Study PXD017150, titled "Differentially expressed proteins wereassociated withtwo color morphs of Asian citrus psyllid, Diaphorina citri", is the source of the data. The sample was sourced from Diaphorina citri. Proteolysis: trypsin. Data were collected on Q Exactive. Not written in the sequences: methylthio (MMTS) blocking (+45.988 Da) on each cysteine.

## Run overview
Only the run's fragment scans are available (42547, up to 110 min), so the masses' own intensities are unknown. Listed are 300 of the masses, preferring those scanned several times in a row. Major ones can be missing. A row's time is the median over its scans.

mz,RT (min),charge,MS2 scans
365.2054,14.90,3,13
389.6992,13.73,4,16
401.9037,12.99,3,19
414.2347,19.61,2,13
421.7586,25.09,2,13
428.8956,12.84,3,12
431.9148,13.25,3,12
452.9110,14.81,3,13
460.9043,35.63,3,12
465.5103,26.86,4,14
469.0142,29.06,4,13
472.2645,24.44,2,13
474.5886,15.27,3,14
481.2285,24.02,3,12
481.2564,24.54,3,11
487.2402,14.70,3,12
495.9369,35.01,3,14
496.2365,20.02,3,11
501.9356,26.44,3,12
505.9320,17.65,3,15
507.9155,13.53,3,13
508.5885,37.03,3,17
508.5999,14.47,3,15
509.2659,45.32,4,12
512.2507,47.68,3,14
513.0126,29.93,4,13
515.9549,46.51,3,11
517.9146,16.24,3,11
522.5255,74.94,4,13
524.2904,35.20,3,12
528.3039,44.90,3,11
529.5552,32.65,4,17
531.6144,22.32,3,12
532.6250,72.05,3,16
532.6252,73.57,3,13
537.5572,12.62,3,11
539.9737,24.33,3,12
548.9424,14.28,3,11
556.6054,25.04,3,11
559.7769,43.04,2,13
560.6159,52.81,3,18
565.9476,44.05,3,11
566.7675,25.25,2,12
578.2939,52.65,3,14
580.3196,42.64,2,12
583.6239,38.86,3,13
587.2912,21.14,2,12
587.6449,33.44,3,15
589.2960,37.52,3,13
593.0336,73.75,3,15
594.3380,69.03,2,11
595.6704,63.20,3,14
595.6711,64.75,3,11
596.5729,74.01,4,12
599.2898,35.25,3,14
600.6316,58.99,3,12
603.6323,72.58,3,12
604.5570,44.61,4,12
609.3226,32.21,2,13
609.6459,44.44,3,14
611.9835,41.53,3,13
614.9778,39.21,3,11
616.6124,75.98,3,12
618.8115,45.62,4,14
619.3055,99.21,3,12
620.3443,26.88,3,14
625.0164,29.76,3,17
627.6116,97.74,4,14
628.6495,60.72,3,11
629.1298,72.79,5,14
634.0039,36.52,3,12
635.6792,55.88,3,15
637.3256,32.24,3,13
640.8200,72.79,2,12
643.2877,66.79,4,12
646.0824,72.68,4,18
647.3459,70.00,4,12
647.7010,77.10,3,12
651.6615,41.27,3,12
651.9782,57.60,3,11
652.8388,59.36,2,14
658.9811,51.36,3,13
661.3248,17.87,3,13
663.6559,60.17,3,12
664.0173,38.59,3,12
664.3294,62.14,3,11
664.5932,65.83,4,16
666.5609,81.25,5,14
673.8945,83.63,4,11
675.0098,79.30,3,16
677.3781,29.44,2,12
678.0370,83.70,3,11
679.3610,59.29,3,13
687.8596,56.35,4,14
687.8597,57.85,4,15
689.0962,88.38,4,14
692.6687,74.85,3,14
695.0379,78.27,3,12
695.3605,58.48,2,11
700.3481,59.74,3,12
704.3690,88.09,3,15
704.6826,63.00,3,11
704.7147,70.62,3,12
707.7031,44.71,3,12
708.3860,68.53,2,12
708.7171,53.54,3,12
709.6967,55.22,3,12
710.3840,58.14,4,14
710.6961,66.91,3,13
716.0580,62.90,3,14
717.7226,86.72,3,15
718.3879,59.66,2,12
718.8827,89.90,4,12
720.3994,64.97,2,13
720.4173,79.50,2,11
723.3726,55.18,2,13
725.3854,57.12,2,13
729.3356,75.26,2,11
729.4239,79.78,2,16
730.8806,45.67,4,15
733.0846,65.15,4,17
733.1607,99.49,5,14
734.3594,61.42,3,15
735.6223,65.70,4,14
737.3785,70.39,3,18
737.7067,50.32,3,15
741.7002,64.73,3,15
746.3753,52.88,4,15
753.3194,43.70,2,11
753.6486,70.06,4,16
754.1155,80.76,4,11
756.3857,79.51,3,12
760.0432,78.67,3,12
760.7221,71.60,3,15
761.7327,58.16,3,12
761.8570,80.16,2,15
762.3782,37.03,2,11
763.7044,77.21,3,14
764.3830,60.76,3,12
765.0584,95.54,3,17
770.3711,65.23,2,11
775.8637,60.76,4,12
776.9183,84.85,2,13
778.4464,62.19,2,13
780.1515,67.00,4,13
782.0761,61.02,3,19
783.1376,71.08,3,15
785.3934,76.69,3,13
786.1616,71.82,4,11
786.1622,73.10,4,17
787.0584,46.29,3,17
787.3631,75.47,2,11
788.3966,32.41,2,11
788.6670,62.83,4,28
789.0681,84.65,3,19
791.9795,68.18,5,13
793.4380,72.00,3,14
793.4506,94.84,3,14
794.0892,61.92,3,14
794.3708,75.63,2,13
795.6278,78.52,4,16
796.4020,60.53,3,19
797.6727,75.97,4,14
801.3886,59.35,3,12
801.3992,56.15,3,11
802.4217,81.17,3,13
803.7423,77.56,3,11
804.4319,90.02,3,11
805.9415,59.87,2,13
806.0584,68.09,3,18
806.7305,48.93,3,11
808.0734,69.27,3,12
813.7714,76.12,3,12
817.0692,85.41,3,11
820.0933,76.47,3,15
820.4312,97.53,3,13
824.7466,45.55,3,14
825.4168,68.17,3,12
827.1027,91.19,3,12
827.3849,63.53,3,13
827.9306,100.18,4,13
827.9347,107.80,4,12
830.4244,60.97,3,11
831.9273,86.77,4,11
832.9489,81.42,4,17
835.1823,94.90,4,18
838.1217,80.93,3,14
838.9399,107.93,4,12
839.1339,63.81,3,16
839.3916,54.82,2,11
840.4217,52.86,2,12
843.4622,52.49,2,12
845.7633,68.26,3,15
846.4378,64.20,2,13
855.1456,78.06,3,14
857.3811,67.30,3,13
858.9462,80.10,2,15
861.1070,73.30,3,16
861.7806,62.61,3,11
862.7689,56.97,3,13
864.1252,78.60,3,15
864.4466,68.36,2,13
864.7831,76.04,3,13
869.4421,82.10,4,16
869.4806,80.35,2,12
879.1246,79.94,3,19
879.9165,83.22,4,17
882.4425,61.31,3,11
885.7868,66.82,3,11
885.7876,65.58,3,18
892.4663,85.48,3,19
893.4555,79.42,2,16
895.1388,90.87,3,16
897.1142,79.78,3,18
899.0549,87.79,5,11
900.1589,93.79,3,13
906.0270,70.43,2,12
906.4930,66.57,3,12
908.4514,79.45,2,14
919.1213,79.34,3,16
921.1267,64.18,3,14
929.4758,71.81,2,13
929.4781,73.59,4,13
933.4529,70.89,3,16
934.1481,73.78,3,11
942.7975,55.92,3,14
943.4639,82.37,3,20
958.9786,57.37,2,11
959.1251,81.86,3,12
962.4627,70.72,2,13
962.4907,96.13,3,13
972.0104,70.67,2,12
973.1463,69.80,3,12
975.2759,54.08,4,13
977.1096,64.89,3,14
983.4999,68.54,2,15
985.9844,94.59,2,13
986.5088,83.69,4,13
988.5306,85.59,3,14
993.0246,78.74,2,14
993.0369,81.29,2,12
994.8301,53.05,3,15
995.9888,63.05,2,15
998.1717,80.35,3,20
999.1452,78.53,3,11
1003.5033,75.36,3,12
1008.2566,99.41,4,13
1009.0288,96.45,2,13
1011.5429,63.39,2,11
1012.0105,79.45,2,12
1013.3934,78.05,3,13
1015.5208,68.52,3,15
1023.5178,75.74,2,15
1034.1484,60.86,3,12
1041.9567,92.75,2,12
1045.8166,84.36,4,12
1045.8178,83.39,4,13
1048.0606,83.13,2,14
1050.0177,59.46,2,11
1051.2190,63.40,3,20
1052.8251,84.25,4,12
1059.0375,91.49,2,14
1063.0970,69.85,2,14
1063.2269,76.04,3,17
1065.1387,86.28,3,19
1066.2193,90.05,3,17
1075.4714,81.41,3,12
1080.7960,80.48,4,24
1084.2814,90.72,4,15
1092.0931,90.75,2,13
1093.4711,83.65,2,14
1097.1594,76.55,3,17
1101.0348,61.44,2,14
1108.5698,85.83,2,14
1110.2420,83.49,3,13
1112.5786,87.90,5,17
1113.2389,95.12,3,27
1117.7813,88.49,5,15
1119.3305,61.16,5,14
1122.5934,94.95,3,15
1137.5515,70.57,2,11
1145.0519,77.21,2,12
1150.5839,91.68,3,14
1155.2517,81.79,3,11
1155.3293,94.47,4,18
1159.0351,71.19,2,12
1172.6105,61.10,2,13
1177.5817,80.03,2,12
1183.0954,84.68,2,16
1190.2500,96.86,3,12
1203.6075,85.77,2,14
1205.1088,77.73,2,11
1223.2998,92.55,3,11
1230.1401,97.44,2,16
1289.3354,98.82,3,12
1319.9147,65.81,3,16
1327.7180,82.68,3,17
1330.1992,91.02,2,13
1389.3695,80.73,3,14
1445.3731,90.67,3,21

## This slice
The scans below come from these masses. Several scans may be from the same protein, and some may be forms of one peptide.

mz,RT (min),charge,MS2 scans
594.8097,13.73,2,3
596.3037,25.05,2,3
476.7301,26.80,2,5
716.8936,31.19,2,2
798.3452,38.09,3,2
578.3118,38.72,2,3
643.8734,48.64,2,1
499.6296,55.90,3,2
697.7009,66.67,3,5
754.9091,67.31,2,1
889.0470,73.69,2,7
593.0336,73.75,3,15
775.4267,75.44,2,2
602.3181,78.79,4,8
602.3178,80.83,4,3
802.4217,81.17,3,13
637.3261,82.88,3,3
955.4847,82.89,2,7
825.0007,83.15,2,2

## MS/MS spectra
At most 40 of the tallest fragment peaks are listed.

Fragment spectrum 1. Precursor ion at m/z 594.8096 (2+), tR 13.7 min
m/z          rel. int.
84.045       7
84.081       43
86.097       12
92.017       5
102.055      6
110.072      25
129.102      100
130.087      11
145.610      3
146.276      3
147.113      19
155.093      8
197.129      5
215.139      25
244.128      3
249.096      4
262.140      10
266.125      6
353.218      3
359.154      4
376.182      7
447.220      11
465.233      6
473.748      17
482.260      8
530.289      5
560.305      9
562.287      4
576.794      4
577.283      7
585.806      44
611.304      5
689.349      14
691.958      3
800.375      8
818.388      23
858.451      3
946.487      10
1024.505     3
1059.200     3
Matched peaks: 147.113 -> y1+; 262.140 -> y2+; 376.182 -> y3+; 447.220 -> y4+; 560.305 -> y5+; 689.349 -> y6+; 818.388 -> y7+; 946.487 -> y8+; 473.748 -> y8++; 530.289 -> y9++; 129.102 -> y1-H2O+; 130.087 -> y1-NH3+; 244.128 -> y2-H2O+; 359.154 -> y3-NH3+; 800.375 -> y7-H2O+; 465.233 -> y8-NH3++; 353.218 -> b3-H2O+; 482.260 -> b4-H2O+; 611.304 -> b5-H2O+; 1024.505 -> b9-H2O+; 102.055 -> a1+; 215.139 -> a2+; 585.806 -> parent-H2O++; 84.045 -> imm E-H2O; 84.081 -> imm K-NH3; 86.097 -> imm L/I
Sequence: ELKEEIANDK [0.99]

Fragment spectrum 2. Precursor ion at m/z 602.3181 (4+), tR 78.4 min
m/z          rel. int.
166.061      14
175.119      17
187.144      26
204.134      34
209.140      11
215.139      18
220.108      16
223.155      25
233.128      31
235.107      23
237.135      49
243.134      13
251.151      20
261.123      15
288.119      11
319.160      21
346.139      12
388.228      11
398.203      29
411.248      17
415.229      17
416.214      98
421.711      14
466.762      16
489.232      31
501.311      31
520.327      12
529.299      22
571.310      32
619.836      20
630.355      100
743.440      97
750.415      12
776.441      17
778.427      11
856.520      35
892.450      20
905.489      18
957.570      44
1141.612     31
Matched peaks: 204.134 -> y2+; 319.160 -> y3+; 416.214 -> y4+; 529.299 -> y5+; 237.135 -> b2+; 520.327 -> b5+; 1141.612 -> b11+; 571.310 -> b11++; 619.836 -> b12++; 398.203 -> y4-H2O+; 209.140 -> a2+; 187.144 -> int TL-CO; 215.139 -> int TL; 233.128 -> int PY-CO; 243.134 -> int LE; 261.123 -> int PY; 489.232 -> int PYLD
Sequence: VHGLLGAHNLEPYLDFTLPN[+0.9840]GK [0.90]

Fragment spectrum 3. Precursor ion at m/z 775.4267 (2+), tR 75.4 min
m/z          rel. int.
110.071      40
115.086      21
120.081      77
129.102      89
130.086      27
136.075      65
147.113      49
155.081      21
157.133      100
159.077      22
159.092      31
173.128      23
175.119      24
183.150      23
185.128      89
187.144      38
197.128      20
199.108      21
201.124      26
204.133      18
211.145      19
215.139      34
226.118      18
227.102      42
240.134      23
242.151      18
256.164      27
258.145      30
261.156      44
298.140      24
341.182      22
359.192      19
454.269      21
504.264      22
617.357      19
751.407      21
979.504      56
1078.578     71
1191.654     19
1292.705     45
Matched peaks: 147.113 -> y1+; 504.264 -> y4+; 617.357 -> y5+; 979.504 -> y8+; 1078.578 -> y9+; 1191.654 -> y10+; 1292.705 -> y11+; 159.077 -> b2+; 258.145 -> b3+; 359.192 -> b4+; 129.102 -> y1-H2O+; 130.086 -> y1-NH3+; 240.134 -> b3-H2O+; 341.182 -> b4-H2O+; 454.269 -> b5-H2O+; 120.081 -> imm F
Sequence: TGVTLVNTFIDELK [0.99]

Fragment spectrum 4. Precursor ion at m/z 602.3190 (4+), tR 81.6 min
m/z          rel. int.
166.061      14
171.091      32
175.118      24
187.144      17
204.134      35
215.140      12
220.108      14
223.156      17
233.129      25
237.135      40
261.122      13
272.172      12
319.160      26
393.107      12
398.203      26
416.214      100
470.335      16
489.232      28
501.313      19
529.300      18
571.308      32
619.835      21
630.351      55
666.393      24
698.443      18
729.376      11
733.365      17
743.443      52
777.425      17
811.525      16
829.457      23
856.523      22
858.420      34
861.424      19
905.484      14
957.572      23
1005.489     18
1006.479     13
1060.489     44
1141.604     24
Same precursor as scan 2, but 3 min later. Shared peaks include scan 2's b2+, b11+, b11++, b12++, y2+, y3+, y4+ and y5+.
Matched peaks: 204.134 -> y2+; 319.160 -> y3+; 416.214 -> y4+; 529.300 -> y5+; 630.351 -> y6+; 237.135 -> b2+; 1141.604 -> b11+; 571.308 -> b11++; 619.835 -> b12++; 398.203 -> y4-H2O+; 489.232 -> int PYLD
Sequence: VHGLLGAHNLEPYLDFTLPN[+0.9840]GK [0.90]

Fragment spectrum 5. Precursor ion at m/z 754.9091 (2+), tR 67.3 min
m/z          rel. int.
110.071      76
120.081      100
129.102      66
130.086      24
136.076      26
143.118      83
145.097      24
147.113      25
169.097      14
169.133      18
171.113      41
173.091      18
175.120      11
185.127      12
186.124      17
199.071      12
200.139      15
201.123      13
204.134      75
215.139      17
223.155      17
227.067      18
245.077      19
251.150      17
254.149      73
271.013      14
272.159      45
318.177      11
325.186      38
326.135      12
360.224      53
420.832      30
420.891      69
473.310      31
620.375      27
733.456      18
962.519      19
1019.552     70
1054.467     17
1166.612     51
Matched peaks: 147.113 -> y1+; 204.134 -> y2+; 360.224 -> y4+; 473.310 -> y5+; 620.375 -> y6+; 733.456 -> y7+; 962.519 -> y9+; 1019.552 -> y10+; 1166.612 -> y11+; 171.113 -> b2+; 272.159 -> b3+; 129.102 -> y1-H2O+; 130.086 -> y1-NH3+; 186.124 -> y2-H2O+; 254.149 -> b3-H2O+; 325.186 -> b4-H2O+; 143.118 -> a2+; 145.097 -> int TA-CO; 173.091 -> int TA; 215.139 -> int IT; 120.081 -> imm F
Sequence: GITAFGNDLFLGVGK [0.99]

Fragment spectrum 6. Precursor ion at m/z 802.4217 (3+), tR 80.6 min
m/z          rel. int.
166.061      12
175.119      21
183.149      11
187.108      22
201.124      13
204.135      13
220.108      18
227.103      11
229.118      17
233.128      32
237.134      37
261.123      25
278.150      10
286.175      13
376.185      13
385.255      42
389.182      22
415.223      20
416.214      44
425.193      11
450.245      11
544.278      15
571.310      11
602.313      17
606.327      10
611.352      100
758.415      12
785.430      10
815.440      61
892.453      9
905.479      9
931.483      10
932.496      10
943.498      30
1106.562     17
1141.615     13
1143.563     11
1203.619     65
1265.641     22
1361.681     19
Against scan 2, the neutral mass is about 1.00 Da lighter. Shared peaks include scan 2's b2+, b11+, b11++ and y2+. Moved by the same mass: that scan's y4+ to 415.223.
Matched peaks: 204.135 -> y2+; 415.223 -> y4+; 237.134 -> b2+; 785.430 -> b8+; 450.245 -> b9++; 1141.615 -> b11+; 571.310 -> b11++; 187.108 -> y2-NH3+; 611.352 -> y6-H2O+; 758.415 -> y7-H2O+; 376.185 -> int LDF
Sequence: VHGLLGAHNLEPYLDFTLPNGK [0.90]

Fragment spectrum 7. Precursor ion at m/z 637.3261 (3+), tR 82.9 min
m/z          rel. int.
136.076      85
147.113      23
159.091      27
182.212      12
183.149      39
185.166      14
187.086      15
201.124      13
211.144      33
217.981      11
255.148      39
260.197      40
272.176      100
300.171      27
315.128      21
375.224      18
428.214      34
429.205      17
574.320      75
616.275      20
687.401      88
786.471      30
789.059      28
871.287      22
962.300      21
Matched peaks: 147.113 -> y1+; 260.197 -> y2+; 375.224 -> y3+; 574.320 -> y5+; 687.401 -> y6+; 786.471 -> y7+; 300.171 -> b2+; 272.176 -> a2+; 183.149 -> int LP-CO; 211.144 -> int LP; 315.128 -> int AQD; 428.214 -> int LAQD; 136.076 -> imm Y; 159.091 -> imm W
Sequence: WLPLAGSCSYVLAQDLK [0.90]

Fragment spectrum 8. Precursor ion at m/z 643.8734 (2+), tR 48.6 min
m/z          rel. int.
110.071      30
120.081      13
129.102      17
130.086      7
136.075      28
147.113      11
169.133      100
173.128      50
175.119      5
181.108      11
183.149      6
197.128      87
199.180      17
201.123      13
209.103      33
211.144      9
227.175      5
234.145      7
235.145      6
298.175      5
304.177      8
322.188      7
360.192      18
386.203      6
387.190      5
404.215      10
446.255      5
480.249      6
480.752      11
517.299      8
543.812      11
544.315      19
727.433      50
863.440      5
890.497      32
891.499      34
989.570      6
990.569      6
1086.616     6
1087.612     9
Matched peaks: 147.113 -> y1+; 404.215 -> y3+; 517.299 -> y4+; 727.433 -> y6+; 890.497 -> y7+; 989.570 -> y8+; 1086.616 -> y9+; 543.812 -> y9++; 201.123 -> b2+; 298.175 -> b3+; 129.102 -> y1-H2O+; 130.086 -> y1-NH3+; 386.203 -> y3-H2O+; 387.190 -> y3-NH3+; 173.128 -> a2+; 360.192 -> int PVY; 136.075 -> imm Y; 891.499 -> y7+ isotope; 990.569 -> y8+ isotope
Sequence: SLPVYPLIQEK [0.99]

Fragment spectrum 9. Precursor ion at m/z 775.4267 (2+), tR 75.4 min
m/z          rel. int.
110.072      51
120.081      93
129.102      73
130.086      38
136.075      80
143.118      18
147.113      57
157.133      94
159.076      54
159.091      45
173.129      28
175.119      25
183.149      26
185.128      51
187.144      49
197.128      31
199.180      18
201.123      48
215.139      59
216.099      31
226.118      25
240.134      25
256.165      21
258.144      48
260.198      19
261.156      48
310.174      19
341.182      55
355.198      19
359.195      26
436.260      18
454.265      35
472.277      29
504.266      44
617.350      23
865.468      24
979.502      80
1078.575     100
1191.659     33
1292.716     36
The same precursor as scan 3 and at about the same time. Recurring here: that scan's b4+, y1+, y4+, y5+, y8+, y9+, y10+ and y11+.
Matched peaks: 147.113 -> y1+; 260.198 -> y2+; 504.266 -> y4+; 617.350 -> y5+; 865.468 -> y7+; 979.502 -> y8+; 1078.575 -> y9+; 1191.659 -> y10+; 1292.716 -> y11+; 159.076 -> b2+; 258.144 -> b3+; 359.195 -> b4+; 472.277 -> b5+; 129.102 -> y1-H2O+; 130.086 -> y1-NH3+; 240.134 -> b3-H2O+; 341.182 -> b4-H2O+; 454.265 -> b5-H2O+; 173.129 -> int VT-CO; 187.144 -> int TL-CO; 197.128 -> int TL-H2O; 201.123 -> int VT; 215.139 -> int TL; 216.099 -> int NT; 120.081 -> imm F
Sequence: TGVTLVNTFIDELK [0.99]

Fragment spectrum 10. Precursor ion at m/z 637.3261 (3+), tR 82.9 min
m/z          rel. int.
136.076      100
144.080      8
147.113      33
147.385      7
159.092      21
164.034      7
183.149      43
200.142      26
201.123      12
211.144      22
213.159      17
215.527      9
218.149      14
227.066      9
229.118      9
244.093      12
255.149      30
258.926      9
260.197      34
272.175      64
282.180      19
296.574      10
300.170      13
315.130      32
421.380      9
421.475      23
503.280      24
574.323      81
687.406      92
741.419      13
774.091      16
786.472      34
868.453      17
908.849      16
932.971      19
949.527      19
The same precursor as scan 7 and at about the same time. Shared peaks include that scan's b2+, y1+, y2+, y5+, y6+ and y7+.
Matched peaks: 147.113 -> y1+; 260.197 -> y2+; 503.280 -> y4+; 574.323 -> y5+; 687.406 -> y6+; 786.472 -> y7+; 949.527 -> y8+; 300.170 -> b2+; 272.175 -> a2+; 183.149 -> int LP-CO; 201.123 -> int DL-CO; 211.144 -> int LP; 213.159 -> int VL; 229.118 -> int DL; 244.093 -> int QD; 282.180 -> int PLA; 315.130 -> int AQD; 136.076 -> imm Y; 159.092 -> imm W
Sequence: WLPLAGSCSYVLAQDLK [0.99]

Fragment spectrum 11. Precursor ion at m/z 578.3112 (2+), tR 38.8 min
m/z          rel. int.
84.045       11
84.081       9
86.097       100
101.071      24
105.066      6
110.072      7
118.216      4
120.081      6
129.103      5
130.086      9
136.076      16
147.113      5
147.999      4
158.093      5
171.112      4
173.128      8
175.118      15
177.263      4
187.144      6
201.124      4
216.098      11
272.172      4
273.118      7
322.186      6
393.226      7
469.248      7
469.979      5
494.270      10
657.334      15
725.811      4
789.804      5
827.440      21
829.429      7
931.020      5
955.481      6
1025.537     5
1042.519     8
Matched peaks: 175.118 -> y1+; 322.186 -> y2+; 393.226 -> y3+; 494.270 -> y4+; 657.334 -> y5+; 827.440 -> y7+; 1042.519 -> y9+; 201.124 -> b2+; 158.093 -> y1-NH3+; 469.248 -> y8-H2O++; 173.128 -> a2+; 171.112 -> int GI; 216.098 -> int SQ; 273.118 -> int SQG; 84.045 -> imm Q-NH3; 86.097 -> imm L/I; 101.071 -> imm Q; 120.081 -> imm F; 136.076 -> imm Y
Sequence: ISQGIYTAFR [0.99]

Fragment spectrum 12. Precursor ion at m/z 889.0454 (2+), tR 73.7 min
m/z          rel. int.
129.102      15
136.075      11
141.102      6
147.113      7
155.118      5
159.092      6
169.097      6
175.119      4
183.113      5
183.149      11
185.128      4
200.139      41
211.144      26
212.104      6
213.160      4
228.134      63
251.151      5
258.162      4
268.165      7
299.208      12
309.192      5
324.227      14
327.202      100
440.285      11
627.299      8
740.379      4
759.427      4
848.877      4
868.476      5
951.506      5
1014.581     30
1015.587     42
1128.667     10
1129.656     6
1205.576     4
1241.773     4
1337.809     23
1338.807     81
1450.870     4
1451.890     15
Matched peaks: 147.113 -> y1+; 1014.581 -> y9+; 1337.809 -> y12+; 1450.870 -> y13+; 228.134 -> b2+; 327.202 -> b3+; 440.285 -> b4+; 129.102 -> y1-H2O+; 309.192 -> b3-H2O+; 200.139 -> a2+; 299.208 -> a3+; 141.102 -> int PA-CO; 169.097 -> int PA; 183.149 -> int LP-CO; 185.128 -> int AL; 211.144 -> int LP; 213.160 -> int LV; 324.227 -> int LPL; 627.299 -> int PALTED
Sequence: NLVLPLIPALTEDLKK [0.90]

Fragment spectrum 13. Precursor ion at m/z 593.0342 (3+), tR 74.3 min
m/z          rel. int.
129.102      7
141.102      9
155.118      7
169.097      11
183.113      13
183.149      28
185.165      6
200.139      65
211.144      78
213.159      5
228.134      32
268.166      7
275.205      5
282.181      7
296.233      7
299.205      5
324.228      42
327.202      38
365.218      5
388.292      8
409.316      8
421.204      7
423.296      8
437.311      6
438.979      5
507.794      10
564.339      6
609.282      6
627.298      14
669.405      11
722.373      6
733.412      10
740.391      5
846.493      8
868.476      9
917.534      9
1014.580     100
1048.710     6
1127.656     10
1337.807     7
Same neutral mass as scan 12, in a different charge state. Shared peaks include that scan's b2+, b3+, y9+ and y12+.
Matched peaks: 275.205 -> y2+; 388.292 -> y3+; 733.412 -> y6+; 846.493 -> y7+; 917.534 -> y8+; 1014.580 -> y9+; 507.794 -> y9++; 1127.656 -> y10+; 564.339 -> y10++; 1337.807 -> y12+; 669.405 -> y12++; 228.134 -> b2+; 327.202 -> b3+; 129.102 -> y1-H2O+; 200.139 -> a2+; 299.205 -> a3+; 141.102 -> int PA-CO; 169.097 -> int PA; 183.149 -> int LP-CO; 185.165 -> int LV-CO; 211.144 -> int LP; 213.159 -> int LV; 282.181 -> int IPA; 324.228 -> int LPL; 423.296 -> int LVLP; 437.311 -> int LPLI; 627.298 -> int PALTED
Sequence: NLVLPLIPALTEDLKK [0.99]

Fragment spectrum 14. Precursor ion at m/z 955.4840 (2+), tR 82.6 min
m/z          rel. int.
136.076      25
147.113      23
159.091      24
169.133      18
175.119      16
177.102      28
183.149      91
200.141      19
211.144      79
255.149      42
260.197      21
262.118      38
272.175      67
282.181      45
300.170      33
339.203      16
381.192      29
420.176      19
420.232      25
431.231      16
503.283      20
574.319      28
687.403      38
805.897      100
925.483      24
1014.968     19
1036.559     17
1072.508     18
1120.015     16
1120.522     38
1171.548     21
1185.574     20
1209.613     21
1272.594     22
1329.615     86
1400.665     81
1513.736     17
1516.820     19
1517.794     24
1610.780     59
Same neutral mass as scan 7, in a different charge state and at about the same time. Recurring here: that scan's b2+, y1+, y2+, y5+ and y6+.
Matched peaks: 147.113 -> y1+; 260.197 -> y2+; 503.283 -> y4+; 574.319 -> y5+; 687.403 -> y6+; 1036.559 -> y9+; 1185.574 -> y10+; 1272.594 -> y11+; 1329.615 -> y12+; 1400.665 -> y13+; 1513.736 -> y14+; 1610.780 -> y15+; 805.897 -> y15++; 300.170 -> b2+; 272.175 -> a2+; 183.149 -> int LP-CO; 211.144 -> int LP; 282.181 -> int PLA; 339.203 -> int PLAG; 136.076 -> imm Y; 159.091 -> imm W
Sequence: WLPLAGSCSYVLAQDLK [0.99]

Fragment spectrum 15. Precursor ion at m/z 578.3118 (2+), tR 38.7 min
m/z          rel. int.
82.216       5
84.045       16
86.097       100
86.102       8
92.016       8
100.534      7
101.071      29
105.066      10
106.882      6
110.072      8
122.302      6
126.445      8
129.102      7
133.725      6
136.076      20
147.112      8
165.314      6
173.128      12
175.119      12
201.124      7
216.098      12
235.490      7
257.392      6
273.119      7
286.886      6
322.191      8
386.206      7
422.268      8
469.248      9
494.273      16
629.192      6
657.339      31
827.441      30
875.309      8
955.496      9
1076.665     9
Same precursor as scan 11 and at about the same time. Recurring here: scan 11's b2+, y1+, y2+, y4+, y5+ and y7+.
Matched peaks: 175.119 -> y1+; 322.191 -> y2+; 494.273 -> y4+; 657.339 -> y5+; 827.441 -> y7+; 955.496 -> y8+; 201.124 -> b2+; 386.206 -> b4+; 469.248 -> y8-H2O++; 173.128 -> a2+; 216.098 -> int SQ; 273.119 -> int SQG; 84.045 -> imm Q-NH3; 86.097 -> imm L/I; 101.071 -> imm Q; 136.076 -> imm Y
Sequence: ISQGIYTAFR [0.99]

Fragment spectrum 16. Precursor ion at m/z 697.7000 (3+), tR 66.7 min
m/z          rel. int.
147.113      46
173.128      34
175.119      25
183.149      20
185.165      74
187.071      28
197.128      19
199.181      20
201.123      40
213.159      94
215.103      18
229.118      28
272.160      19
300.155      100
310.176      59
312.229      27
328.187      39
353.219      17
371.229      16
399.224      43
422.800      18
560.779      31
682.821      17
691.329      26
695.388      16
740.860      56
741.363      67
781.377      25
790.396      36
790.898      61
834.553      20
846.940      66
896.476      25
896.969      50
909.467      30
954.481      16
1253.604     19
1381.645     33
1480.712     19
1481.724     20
Matched peaks: 147.113 -> y1+; 310.176 -> y2+; 781.377 -> y6+; 909.467 -> y7+; 1381.645 -> y11+; 691.329 -> y11++; 1480.712 -> y12+; 740.860 -> y12++; 790.396 -> y13++; 846.940 -> y14++; 896.476 -> y15++; 187.071 -> b2+; 300.155 -> b3+; 399.224 -> b4+; 682.821 -> y11-NH3++; 272.160 -> a3+; 371.229 -> a4+; 185.165 -> int IV-CO; 201.123 -> int DI-CO; 213.159 -> int IV; 215.103 -> int DV; 229.118 -> int DI; 312.229 -> int VLV; 328.187 -> int DIV; 741.363 -> y12++ isotope; 790.898 -> y13++ isotope; 1481.724 -> y12+ isotope
Sequence: ADIVLVVEEDVKNEEVYK [0.99]

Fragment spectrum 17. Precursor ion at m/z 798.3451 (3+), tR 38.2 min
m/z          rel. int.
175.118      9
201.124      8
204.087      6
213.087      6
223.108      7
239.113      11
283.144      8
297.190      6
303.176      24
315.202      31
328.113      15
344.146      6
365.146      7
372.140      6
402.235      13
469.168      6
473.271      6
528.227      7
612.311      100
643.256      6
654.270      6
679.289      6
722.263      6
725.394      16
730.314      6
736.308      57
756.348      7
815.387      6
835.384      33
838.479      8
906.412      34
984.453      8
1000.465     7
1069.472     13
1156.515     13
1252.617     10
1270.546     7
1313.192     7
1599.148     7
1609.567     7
Matched peaks: 315.202 -> y3+; 402.235 -> y4+; 473.271 -> y5+; 679.289 -> y7+; 736.308 -> y8+; 835.384 -> y9+; 906.412 -> y10+; 1069.472 -> y11+; 1156.515 -> y12+; 1270.546 -> y13+; 239.113 -> b2+; 469.168 -> b4+; 201.124 -> y2-NH3+; 297.190 -> y3-H2O+; 654.270 -> b11-NH3++; 365.146 -> int YNS
Sequence: HTDDKSEFYNSYAVGGCASPAK [0.99]

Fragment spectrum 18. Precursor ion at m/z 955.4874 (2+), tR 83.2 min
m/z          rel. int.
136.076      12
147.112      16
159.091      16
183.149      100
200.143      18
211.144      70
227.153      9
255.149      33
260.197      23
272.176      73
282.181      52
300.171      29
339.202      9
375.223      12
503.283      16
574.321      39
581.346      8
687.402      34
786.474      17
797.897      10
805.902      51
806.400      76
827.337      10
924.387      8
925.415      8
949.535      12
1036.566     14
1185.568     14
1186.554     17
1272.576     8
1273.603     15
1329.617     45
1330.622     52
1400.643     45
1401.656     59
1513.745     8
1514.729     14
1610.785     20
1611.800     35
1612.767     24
Same neutral mass as scan 7, in a different charge state and at about the same time. The peaks in common include that scan's b2+, y1+, y2+, y3+, y5+, y6+ and y7+.
Matched peaks: 147.112 -> y1+; 260.197 -> y2+; 375.223 -> y3+; 503.283 -> y4+; 574.321 -> y5+; 687.402 -> y6+; 786.474 -> y7+; 949.535 -> y8+; 1036.566 -> y9+; 1185.568 -> y10+; 1272.576 -> y11+; 1329.617 -> y12+; 1400.643 -> y13+; 1513.745 -> y14+; 1610.785 -> y15+; 805.902 -> y15++; 300.171 -> b2+; 581.346 -> b5+; 272.176 -> a2+; 183.149 -> int LP-CO; 211.144 -> int LP; 282.181 -> int PLA; 339.202 -> int PLAG; 136.076 -> imm Y; 159.091 -> imm W; 806.400 -> y15++ isotope; 1330.622 -> y12+ isotope; 1401.656 -> y13+ isotope; 1611.800 -> y15+ isotope
Sequence: WLPLAGSCSYVLAQDLK [0.90]

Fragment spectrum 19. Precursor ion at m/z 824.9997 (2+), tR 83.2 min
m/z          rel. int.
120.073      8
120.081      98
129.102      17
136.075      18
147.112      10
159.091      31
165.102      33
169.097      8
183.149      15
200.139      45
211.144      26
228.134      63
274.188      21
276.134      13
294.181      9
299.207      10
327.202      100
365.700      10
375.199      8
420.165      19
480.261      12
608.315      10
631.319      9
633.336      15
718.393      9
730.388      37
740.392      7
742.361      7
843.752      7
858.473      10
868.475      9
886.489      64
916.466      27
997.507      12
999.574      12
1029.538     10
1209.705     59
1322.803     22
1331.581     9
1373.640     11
Compared with scan 12, this peptide measures about 128.09 Da lighter. Recurring here: scan 12's b2+, b3+ and y1+. Shifted by that mass: scan 12's y9+ to 886.489 (y8+ here), y12+ to 1209.705 (y11+ here), y13+ to 1322.803 (y12+ here).
Matched peaks: 147.112 -> y1+; 718.393 -> y6+; 886.489 -> y8+; 999.574 -> y9+; 1209.705 -> y11+; 1322.803 -> y12+; 228.134 -> b2+; 327.202 -> b3+; 129.102 -> y1-H2O+; 868.475 -> y8-H2O+; 200.139 -> a2+; 299.207 -> a3+; 169.097 -> int PA; 183.149 -> int LP-CO; 211.144 -> int LP
Sequence: NLVLPLIPALTEDLK [0.99]

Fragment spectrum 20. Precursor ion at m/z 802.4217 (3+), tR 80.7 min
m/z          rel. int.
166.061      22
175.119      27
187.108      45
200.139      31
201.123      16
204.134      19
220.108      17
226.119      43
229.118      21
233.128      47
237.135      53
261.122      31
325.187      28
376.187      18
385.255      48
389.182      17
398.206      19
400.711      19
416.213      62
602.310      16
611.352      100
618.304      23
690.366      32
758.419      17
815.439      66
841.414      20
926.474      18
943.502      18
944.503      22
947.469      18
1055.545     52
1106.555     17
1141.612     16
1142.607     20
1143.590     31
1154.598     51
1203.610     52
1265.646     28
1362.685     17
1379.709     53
Same precursor as scan 6 and at about the same time. Recurring here: scan 6's b2+, b11+ and y2+.
Matched peaks: 204.134 -> y2+; 237.135 -> b2+; 1141.612 -> b11+; 815.439 -> b15++; 187.108 -> y2-NH3+; 398.206 -> y4-NH3+; 611.352 -> y6-H2O+; 758.419 -> y7-H2O+; 325.187 -> int LPN; 376.187 -> int LDF; 1142.607 -> b11+ isotope
Sequence: VHGLLGAHNLEPYLDFTLPNGK [0.60]

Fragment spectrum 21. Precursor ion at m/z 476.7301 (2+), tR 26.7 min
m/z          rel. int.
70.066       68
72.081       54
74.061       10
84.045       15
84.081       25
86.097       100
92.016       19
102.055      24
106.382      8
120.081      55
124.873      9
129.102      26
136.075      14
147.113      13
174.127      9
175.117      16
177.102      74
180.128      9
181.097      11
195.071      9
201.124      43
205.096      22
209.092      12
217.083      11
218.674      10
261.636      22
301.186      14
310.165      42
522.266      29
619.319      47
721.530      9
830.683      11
Matched peaks: 175.117 -> y1+; 522.266 -> y4+; 261.636 -> y4++; 619.319 -> y5+; 310.165 -> y5++; 205.096 -> b2+; 177.102 -> a2+; 70.066 -> imm P; 84.045 -> imm E-H2O; 102.055 -> imm E; 120.081 -> imm F; 136.075 -> imm Y
Sequence: GFEPPYSR [0.65]

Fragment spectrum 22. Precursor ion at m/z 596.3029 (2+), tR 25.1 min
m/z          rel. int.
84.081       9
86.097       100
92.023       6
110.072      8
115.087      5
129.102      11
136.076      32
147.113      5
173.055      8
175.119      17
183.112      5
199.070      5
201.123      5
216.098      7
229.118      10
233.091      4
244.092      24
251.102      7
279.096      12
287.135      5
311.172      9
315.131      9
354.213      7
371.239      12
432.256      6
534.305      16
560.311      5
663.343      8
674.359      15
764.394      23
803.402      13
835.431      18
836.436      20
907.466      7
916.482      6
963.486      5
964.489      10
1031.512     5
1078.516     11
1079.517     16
Matched peaks: 175.119 -> y1+; 371.239 -> y3+; 534.305 -> y4+; 663.343 -> y5+; 764.394 -> y6+; 835.431 -> y7+; 963.486 -> y9+; 1078.516 -> y10+; 229.118 -> b2+; 354.213 -> y3-NH3+; 201.123 -> a2+; 173.055 -> int N[+0.9840]G; 244.092 -> int N[+0.9840]GA; 315.131 -> int N[+0.9840]GAA; 86.097 -> imm L/I; 136.076 -> imm Y
Sequence: LN[+0.9840]GAATEYPVR [0.99]

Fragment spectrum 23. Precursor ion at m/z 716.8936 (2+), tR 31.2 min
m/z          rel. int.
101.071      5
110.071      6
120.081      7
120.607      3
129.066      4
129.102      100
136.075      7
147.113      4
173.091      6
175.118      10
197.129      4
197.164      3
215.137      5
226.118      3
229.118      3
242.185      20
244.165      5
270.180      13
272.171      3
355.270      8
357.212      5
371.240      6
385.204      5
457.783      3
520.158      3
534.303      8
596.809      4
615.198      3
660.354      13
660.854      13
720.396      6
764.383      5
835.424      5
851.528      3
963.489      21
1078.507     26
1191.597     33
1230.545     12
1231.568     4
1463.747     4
Against scan 22, the neutral mass is about 241.18 Da heavier. The peaks in common include scan 22's y1+, y3+, y4+, y6+, y7+, y9+ and y10+.
Matched peaks: 175.118 -> y1+; 371.240 -> y3+; 534.303 -> y4+; 764.383 -> y6+; 835.424 -> y7+; 963.489 -> y9+; 1078.507 -> y10+; 1191.597 -> y11+; 660.354 -> y12++; 242.185 -> b2+; 355.270 -> b3+; 101.071 -> int GA-CO; 129.066 -> int GA; 173.091 -> int AT; 197.129 -> int PV; 229.118 -> int LN[+0.9840]; 357.212 -> int KLN[+0.9840]; 136.075 -> imm Y; 660.854 -> y12++ isotope
Sequence: IKLN[+0.9840]GAATEYPVR [0.99]

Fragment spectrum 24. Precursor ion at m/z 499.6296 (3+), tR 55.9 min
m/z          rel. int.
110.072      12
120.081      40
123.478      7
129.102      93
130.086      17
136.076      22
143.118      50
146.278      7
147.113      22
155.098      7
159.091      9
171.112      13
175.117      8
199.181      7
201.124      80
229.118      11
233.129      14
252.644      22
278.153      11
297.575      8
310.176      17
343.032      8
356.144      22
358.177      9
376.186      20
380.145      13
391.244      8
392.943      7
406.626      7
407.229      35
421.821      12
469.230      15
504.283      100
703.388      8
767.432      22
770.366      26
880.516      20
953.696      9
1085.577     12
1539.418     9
Matched peaks: 147.113 -> y1+; 310.176 -> y2+; 407.229 -> y3+; 504.283 -> y4+; 252.644 -> y4++; 1085.577 -> y9+; 171.112 -> b2+; 767.432 -> b7+; 880.516 -> b8+; 129.102 -> y1-H2O+; 130.086 -> y1-NH3+; 143.118 -> a2+; 356.144 -> int PEE; 358.177 -> int PPY; 469.230 -> int PEEL; 136.076 -> imm Y
Sequence: GLLKPEELLPPYK [0.99]

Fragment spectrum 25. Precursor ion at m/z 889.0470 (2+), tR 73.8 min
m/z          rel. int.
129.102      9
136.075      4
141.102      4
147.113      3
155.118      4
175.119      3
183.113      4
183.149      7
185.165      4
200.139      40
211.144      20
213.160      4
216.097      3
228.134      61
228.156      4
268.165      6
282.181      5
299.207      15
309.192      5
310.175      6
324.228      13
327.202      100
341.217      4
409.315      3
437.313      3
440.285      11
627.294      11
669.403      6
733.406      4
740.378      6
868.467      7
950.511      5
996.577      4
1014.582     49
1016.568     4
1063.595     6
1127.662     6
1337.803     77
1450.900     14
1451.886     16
Same neutral mass as scan 13, in a different charge state and at about the same time. Recurring here: scan 13's b2+, b3+, y6+, y9+, y10+, y12+ and y12++.
Matched peaks: 147.113 -> y1+; 733.406 -> y6+; 1014.582 -> y9+; 1127.662 -> y10+; 1337.803 -> y12+; 669.403 -> y12++; 228.134 -> b2+; 327.202 -> b3+; 440.285 -> b4+; 129.102 -> y1-H2O+; 996.577 -> y9-H2O+; 309.192 -> b3-H2O+; 310.175 -> b3-NH3+; 200.139 -> a2+; 299.207 -> a3+; 183.149 -> int LP-CO; 185.165 -> int LV-CO; 211.144 -> int LP; 213.160 -> int LV; 282.181 -> int IPA; 324.228 -> int LPL; 437.313 -> int LPLI; 627.294 -> int PALTED
Sequence: NLVLPLIPALTEDLKK [0.90]

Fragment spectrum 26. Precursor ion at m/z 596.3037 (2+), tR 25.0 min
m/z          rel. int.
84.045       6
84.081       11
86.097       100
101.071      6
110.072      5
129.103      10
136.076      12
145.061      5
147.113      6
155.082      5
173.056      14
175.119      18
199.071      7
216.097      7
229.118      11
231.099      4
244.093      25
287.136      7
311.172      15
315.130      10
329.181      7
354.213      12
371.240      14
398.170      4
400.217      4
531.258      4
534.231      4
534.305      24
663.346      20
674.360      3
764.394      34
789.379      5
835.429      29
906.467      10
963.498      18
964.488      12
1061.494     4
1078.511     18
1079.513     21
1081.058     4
Same precursor as scan 22 and at about the same time. The peaks in common include scan 22's b2+, y1+, y3+, y4+, y5+, y6+, y7+ and y10+.
Matched peaks: 175.119 -> y1+; 371.240 -> y3+; 534.305 -> y4+; 663.346 -> y5+; 764.394 -> y6+; 835.429 -> y7+; 906.467 -> y8+; 1078.511 -> y10+; 229.118 -> b2+; 354.213 -> y3-NH3+; 1061.494 -> y10-NH3+; 145.061 -> int N[+0.9840]G-CO; 173.056 -> int N[+0.9840]G; 231.099 -> int TE; 244.093 -> int N[+0.9840]GA; 315.130 -> int N[+0.9840]GAA; 84.045 -> imm E-H2O; 86.097 -> imm L/I; 136.076 -> imm Y; 1079.513 -> y10+ isotope
Sequence: LN[+0.9840]GAATEYPVR [0.99]

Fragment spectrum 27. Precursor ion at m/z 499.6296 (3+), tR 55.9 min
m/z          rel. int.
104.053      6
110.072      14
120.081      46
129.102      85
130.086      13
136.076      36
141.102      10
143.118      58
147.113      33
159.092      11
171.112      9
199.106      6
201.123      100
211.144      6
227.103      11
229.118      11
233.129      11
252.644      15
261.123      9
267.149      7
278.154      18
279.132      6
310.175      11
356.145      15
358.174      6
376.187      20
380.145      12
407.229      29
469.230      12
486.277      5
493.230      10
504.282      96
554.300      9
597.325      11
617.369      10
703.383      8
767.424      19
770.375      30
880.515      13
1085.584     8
The same precursor as scan 24 and at about the same time. The peaks in common include that scan's b7+, b8+, y1+, y2+, y3+, y4+, y4++ and y9+.
Matched peaks: 147.113 -> y1+; 310.175 -> y2+; 407.229 -> y3+; 504.282 -> y4+; 252.644 -> y4++; 617.369 -> y5+; 1085.584 -> y9+; 171.112 -> b2+; 767.424 -> b7+; 880.515 -> b8+; 129.102 -> y1-H2O+; 130.086 -> y1-NH3+; 143.118 -> a2+; 199.106 -> int PE-CO; 211.144 -> int LP; 227.103 -> int PE; 233.129 -> int PY-CO; 261.123 -> int PY; 356.145 -> int PEE; 358.174 -> int PPY; 469.230 -> int PEEL; 136.076 -> imm Y
Sequence: GLLKPEELLPPYK [0.99]

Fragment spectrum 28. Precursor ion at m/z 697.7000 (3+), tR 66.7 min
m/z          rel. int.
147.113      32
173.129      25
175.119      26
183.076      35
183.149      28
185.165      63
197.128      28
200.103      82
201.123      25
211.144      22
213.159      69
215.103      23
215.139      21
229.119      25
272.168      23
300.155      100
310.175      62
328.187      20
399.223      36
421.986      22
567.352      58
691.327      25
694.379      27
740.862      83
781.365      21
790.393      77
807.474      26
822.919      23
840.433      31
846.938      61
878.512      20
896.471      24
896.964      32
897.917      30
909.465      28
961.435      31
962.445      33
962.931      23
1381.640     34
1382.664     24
The same precursor as scan 16 and at about the same time. Recurring here: that scan's y6+, y7+, y11+, y11++, y12++, y13++, y14++ and y15++.
Matched peaks: 147.113 -> y1+; 310.175 -> y2+; 781.365 -> y6+; 909.465 -> y7+; 1381.640 -> y11+; 691.327 -> y11++; 740.862 -> y12++; 790.393 -> y13++; 846.938 -> y14++; 896.471 -> y15++; 300.155 -> b3+; 399.223 -> b4+; 328.187 -> int DIV
Sequence: ADIVLVVEEDVKNEEVYK [0.99]

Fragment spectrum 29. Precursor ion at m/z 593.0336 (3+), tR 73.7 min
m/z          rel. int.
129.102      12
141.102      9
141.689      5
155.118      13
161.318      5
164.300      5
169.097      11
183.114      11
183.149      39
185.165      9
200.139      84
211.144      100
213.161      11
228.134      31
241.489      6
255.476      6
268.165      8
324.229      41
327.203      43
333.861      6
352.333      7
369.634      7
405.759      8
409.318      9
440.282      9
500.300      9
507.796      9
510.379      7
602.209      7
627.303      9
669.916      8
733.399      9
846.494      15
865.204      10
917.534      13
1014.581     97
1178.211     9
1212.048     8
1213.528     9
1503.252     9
The same neutral mass as scan 25, in a different charge state and at about the same time. The peaks in common include scan 25's b2+, b3+, b4+ and y9+.
Matched peaks: 846.494 -> y7+; 917.534 -> y8+; 1014.581 -> y9+; 507.796 -> y9++; 228.134 -> b2+; 327.203 -> b3+; 440.282 -> b4+; 129.102 -> y1-H2O+; 200.139 -> a2+; 141.102 -> int PA-CO; 169.097 -> int PA; 183.149 -> int LP-CO; 185.165 -> int LV-CO; 211.144 -> int LP; 213.161 -> int LV; 324.229 -> int LPL
Sequence: NLVLPLIPALTEDLKK [0.90]

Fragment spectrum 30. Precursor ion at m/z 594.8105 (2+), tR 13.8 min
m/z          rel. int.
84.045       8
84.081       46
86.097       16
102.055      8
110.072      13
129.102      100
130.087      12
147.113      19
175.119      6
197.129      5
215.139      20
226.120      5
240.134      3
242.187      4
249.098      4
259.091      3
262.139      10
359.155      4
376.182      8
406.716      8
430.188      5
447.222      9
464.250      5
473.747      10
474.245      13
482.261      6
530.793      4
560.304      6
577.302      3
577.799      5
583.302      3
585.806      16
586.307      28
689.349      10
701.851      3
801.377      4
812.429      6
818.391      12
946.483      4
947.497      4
Same precursor as scan 1 and at about the same time. Recurring here: scan 1's y2+, y3+, y4+, y5+, y6+, y7+, y8+ and y8++.
Matched peaks: 147.113 -> y1+; 262.139 -> y2+; 376.182 -> y3+; 447.222 -> y4+; 560.304 -> y5+; 689.349 -> y6+; 818.391 -> y7+; 946.483 -> y8+; 473.747 -> y8++; 464.250 -> b8++; 129.102 -> y1-H2O+; 130.087 -> y1-NH3+; 359.155 -> y3-NH3+; 430.188 -> y4-NH3+; 482.261 -> b4-H2O+; 102.055 -> a1+; 215.139 -> a2+; 585.806 -> parent-H2O++; 242.187 -> int LK; 259.091 -> int EE; 84.045 -> imm E-H2O; 84.081 -> imm K-NH3; 86.097 -> imm L/I
Sequence: ELKEEIANDK [0.99]

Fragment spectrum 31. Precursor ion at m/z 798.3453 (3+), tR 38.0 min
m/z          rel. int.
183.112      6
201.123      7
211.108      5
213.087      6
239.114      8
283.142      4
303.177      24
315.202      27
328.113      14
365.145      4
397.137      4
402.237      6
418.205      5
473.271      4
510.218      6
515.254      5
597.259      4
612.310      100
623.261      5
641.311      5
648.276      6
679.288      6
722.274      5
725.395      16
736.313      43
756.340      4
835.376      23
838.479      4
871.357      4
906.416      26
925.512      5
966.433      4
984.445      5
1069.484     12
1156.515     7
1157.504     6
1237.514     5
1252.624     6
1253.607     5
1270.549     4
The same precursor as scan 17 and at about the same time. The peaks in common include that scan's y5+, y7+, y8+, y9+, y10+, y11+, y12+ and y13+.
Matched peaks: 315.202 -> y3+; 402.237 -> y4+; 473.271 -> y5+; 679.288 -> y7+; 736.313 -> y8+; 835.376 -> y9+; 906.416 -> y10+; 1069.484 -> y11+; 1156.515 -> y12+; 1270.549 -> y13+; 239.114 -> b2+; 597.259 -> b5+; 1237.514 -> b10+; 201.123 -> y2-NH3+; 365.145 -> int YNS
Sequence: HTDDKSEFYNSYAVGGCASPAK [0.99]

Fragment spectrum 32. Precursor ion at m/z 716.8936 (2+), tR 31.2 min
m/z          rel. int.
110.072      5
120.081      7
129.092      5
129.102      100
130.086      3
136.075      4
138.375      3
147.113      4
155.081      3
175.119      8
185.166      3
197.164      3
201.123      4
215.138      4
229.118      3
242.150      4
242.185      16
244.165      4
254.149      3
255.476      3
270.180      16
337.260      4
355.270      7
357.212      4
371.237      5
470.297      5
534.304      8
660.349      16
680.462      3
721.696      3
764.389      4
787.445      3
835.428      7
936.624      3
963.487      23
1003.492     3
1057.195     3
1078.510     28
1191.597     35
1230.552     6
Same precursor as scan 23 and at about the same time. Shared peaks include scan 23's y3+, y4+, y6+, y7+, y9+, y10+, y11+ and y12++.
Matched peaks: 175.119 -> y1+; 371.237 -> y3+; 534.304 -> y4+; 764.389 -> y6+; 835.428 -> y7+; 963.487 -> y9+; 1078.510 -> y10+; 1191.597 -> y11+; 660.349 -> y12++; 242.185 -> b2+; 355.270 -> b3+; 470.297 -> b4+; 337.260 -> b3-H2O+; 201.123 -> int LN[+0.9840]-CO; 229.118 -> int LN[+0.9840]; 357.212 -> int KLN[+0.9840]; 136.075 -> imm Y
Sequence: IKLN[+0.9840]GAATEYPVR [0.99]

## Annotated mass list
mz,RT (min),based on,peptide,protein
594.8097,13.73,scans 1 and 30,ELKEEIANDK,LOW QUALITY PROTEIN: apolipophorins-like (A0A3Q0IJI9)
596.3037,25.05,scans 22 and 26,LN[+0.9840]GAATEYPVR,LOW QUALITY PROTEIN: apolipophorins-like (A0A3Q0IJI9)
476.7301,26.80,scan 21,GFEPPYSR (uncertain),"LOW QUALITY PROTEIN: apolipophorins-like (A0A3Q0IJI9), if the peptide is right"
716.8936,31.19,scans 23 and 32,IKLN[+0.9840]GAATEYPVR,LOW QUALITY PROTEIN: apolipophorins-like (A0A3Q0IJI9)
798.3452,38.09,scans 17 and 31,HTDDKSEFYNSYAVGGCASPAK,LOW QUALITY PROTEIN: apolipophorins-like (A0A3Q0IJI9)
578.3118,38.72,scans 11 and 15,ISQGIYTAFR,LOW QUALITY PROTEIN: apolipophorins-like (A0A3Q0IJI9)
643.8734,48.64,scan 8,SLPVYPLIQEK,LOW QUALITY PROTEIN: apolipophorins-like (A0A3Q0IJI9)
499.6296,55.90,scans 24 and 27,GLLKPEELLPPYK,LOW QUALITY PROTEIN: apolipophorins-like (A0A3Q0IJI9)
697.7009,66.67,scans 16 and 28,ADIVLVVEEDVKNEEVYK,LOW QUALITY PROTEIN: apolipophorins-like (A0A3Q0IJI9)
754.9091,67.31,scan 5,GITAFGNDLFLGVGK,LOW QUALITY PROTEIN: apolipophorins-like (A0A3Q0IJI9)
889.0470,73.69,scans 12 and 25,NLVLPLIPALTEDLKK,LOW QUALITY PROTEIN: apolipophorins-like (A0A3Q0IJI9)
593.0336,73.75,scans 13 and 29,NLVLPLIPALTEDLKK,LOW QUALITY PROTEIN: apolipophorins-like (A0A3Q0IJI9)
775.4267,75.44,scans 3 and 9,TGVTLVNTFIDELK,LOW QUALITY PROTEIN: apolipophorins-like (A0A3Q0IJI9)
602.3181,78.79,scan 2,VHGLLGAHNLEPYLDFTLPN[+0.9840]GK,LOW QUALITY PROTEIN: apolipophorins-like (A0A3Q0IJI9)
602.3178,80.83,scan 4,VHGLLGAHNLEPYLDFTLPN[+0.9840]GK,LOW QUALITY PROTEIN: apolipophorins-like (A0A3Q0IJI9)
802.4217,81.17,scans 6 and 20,VHGLLGAHNLEPYLDFTLPNGK,LOW QUALITY PROTEIN: apolipophorins-like (A0A3Q0IJI9)
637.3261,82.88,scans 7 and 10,WLPLAGSCSYVLAQDLK,LOW QUALITY PROTEIN: apolipophorins-like (A0A3Q0IJI9)
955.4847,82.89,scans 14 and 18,WLPLAGSCSYVLAQDLK,LOW QUALITY PROTEIN: apolipophorins-like (A0A3Q0IJI9)
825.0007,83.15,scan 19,NLVLPLIPALTEDLK,LOW QUALITY PROTEIN: apolipophorins-like (A0A3Q0IJI9)

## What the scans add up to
- Scans 1, 2, 3, 4, 5, 6, 7, 8, 9, 10, 11, 12, 13, 14, 15, 16, 17, 18, 19, 22, 23, 24, 25, 26, 27, 28, 29, 30, 31 and 32: 14 peptides of LOW QUALITY PROTEIN: apolipophorins-like (LOC103505251, A0A3Q0IJI9). These scans cover residues 2245-2254, 2331-2344, 2352-2366, 2392-2402, 2535-2557, 2575-2591, 2626-2638, 2682-2725 and 2828-2861 of its 3116 residues. Scans 20 and 21 may belong here too.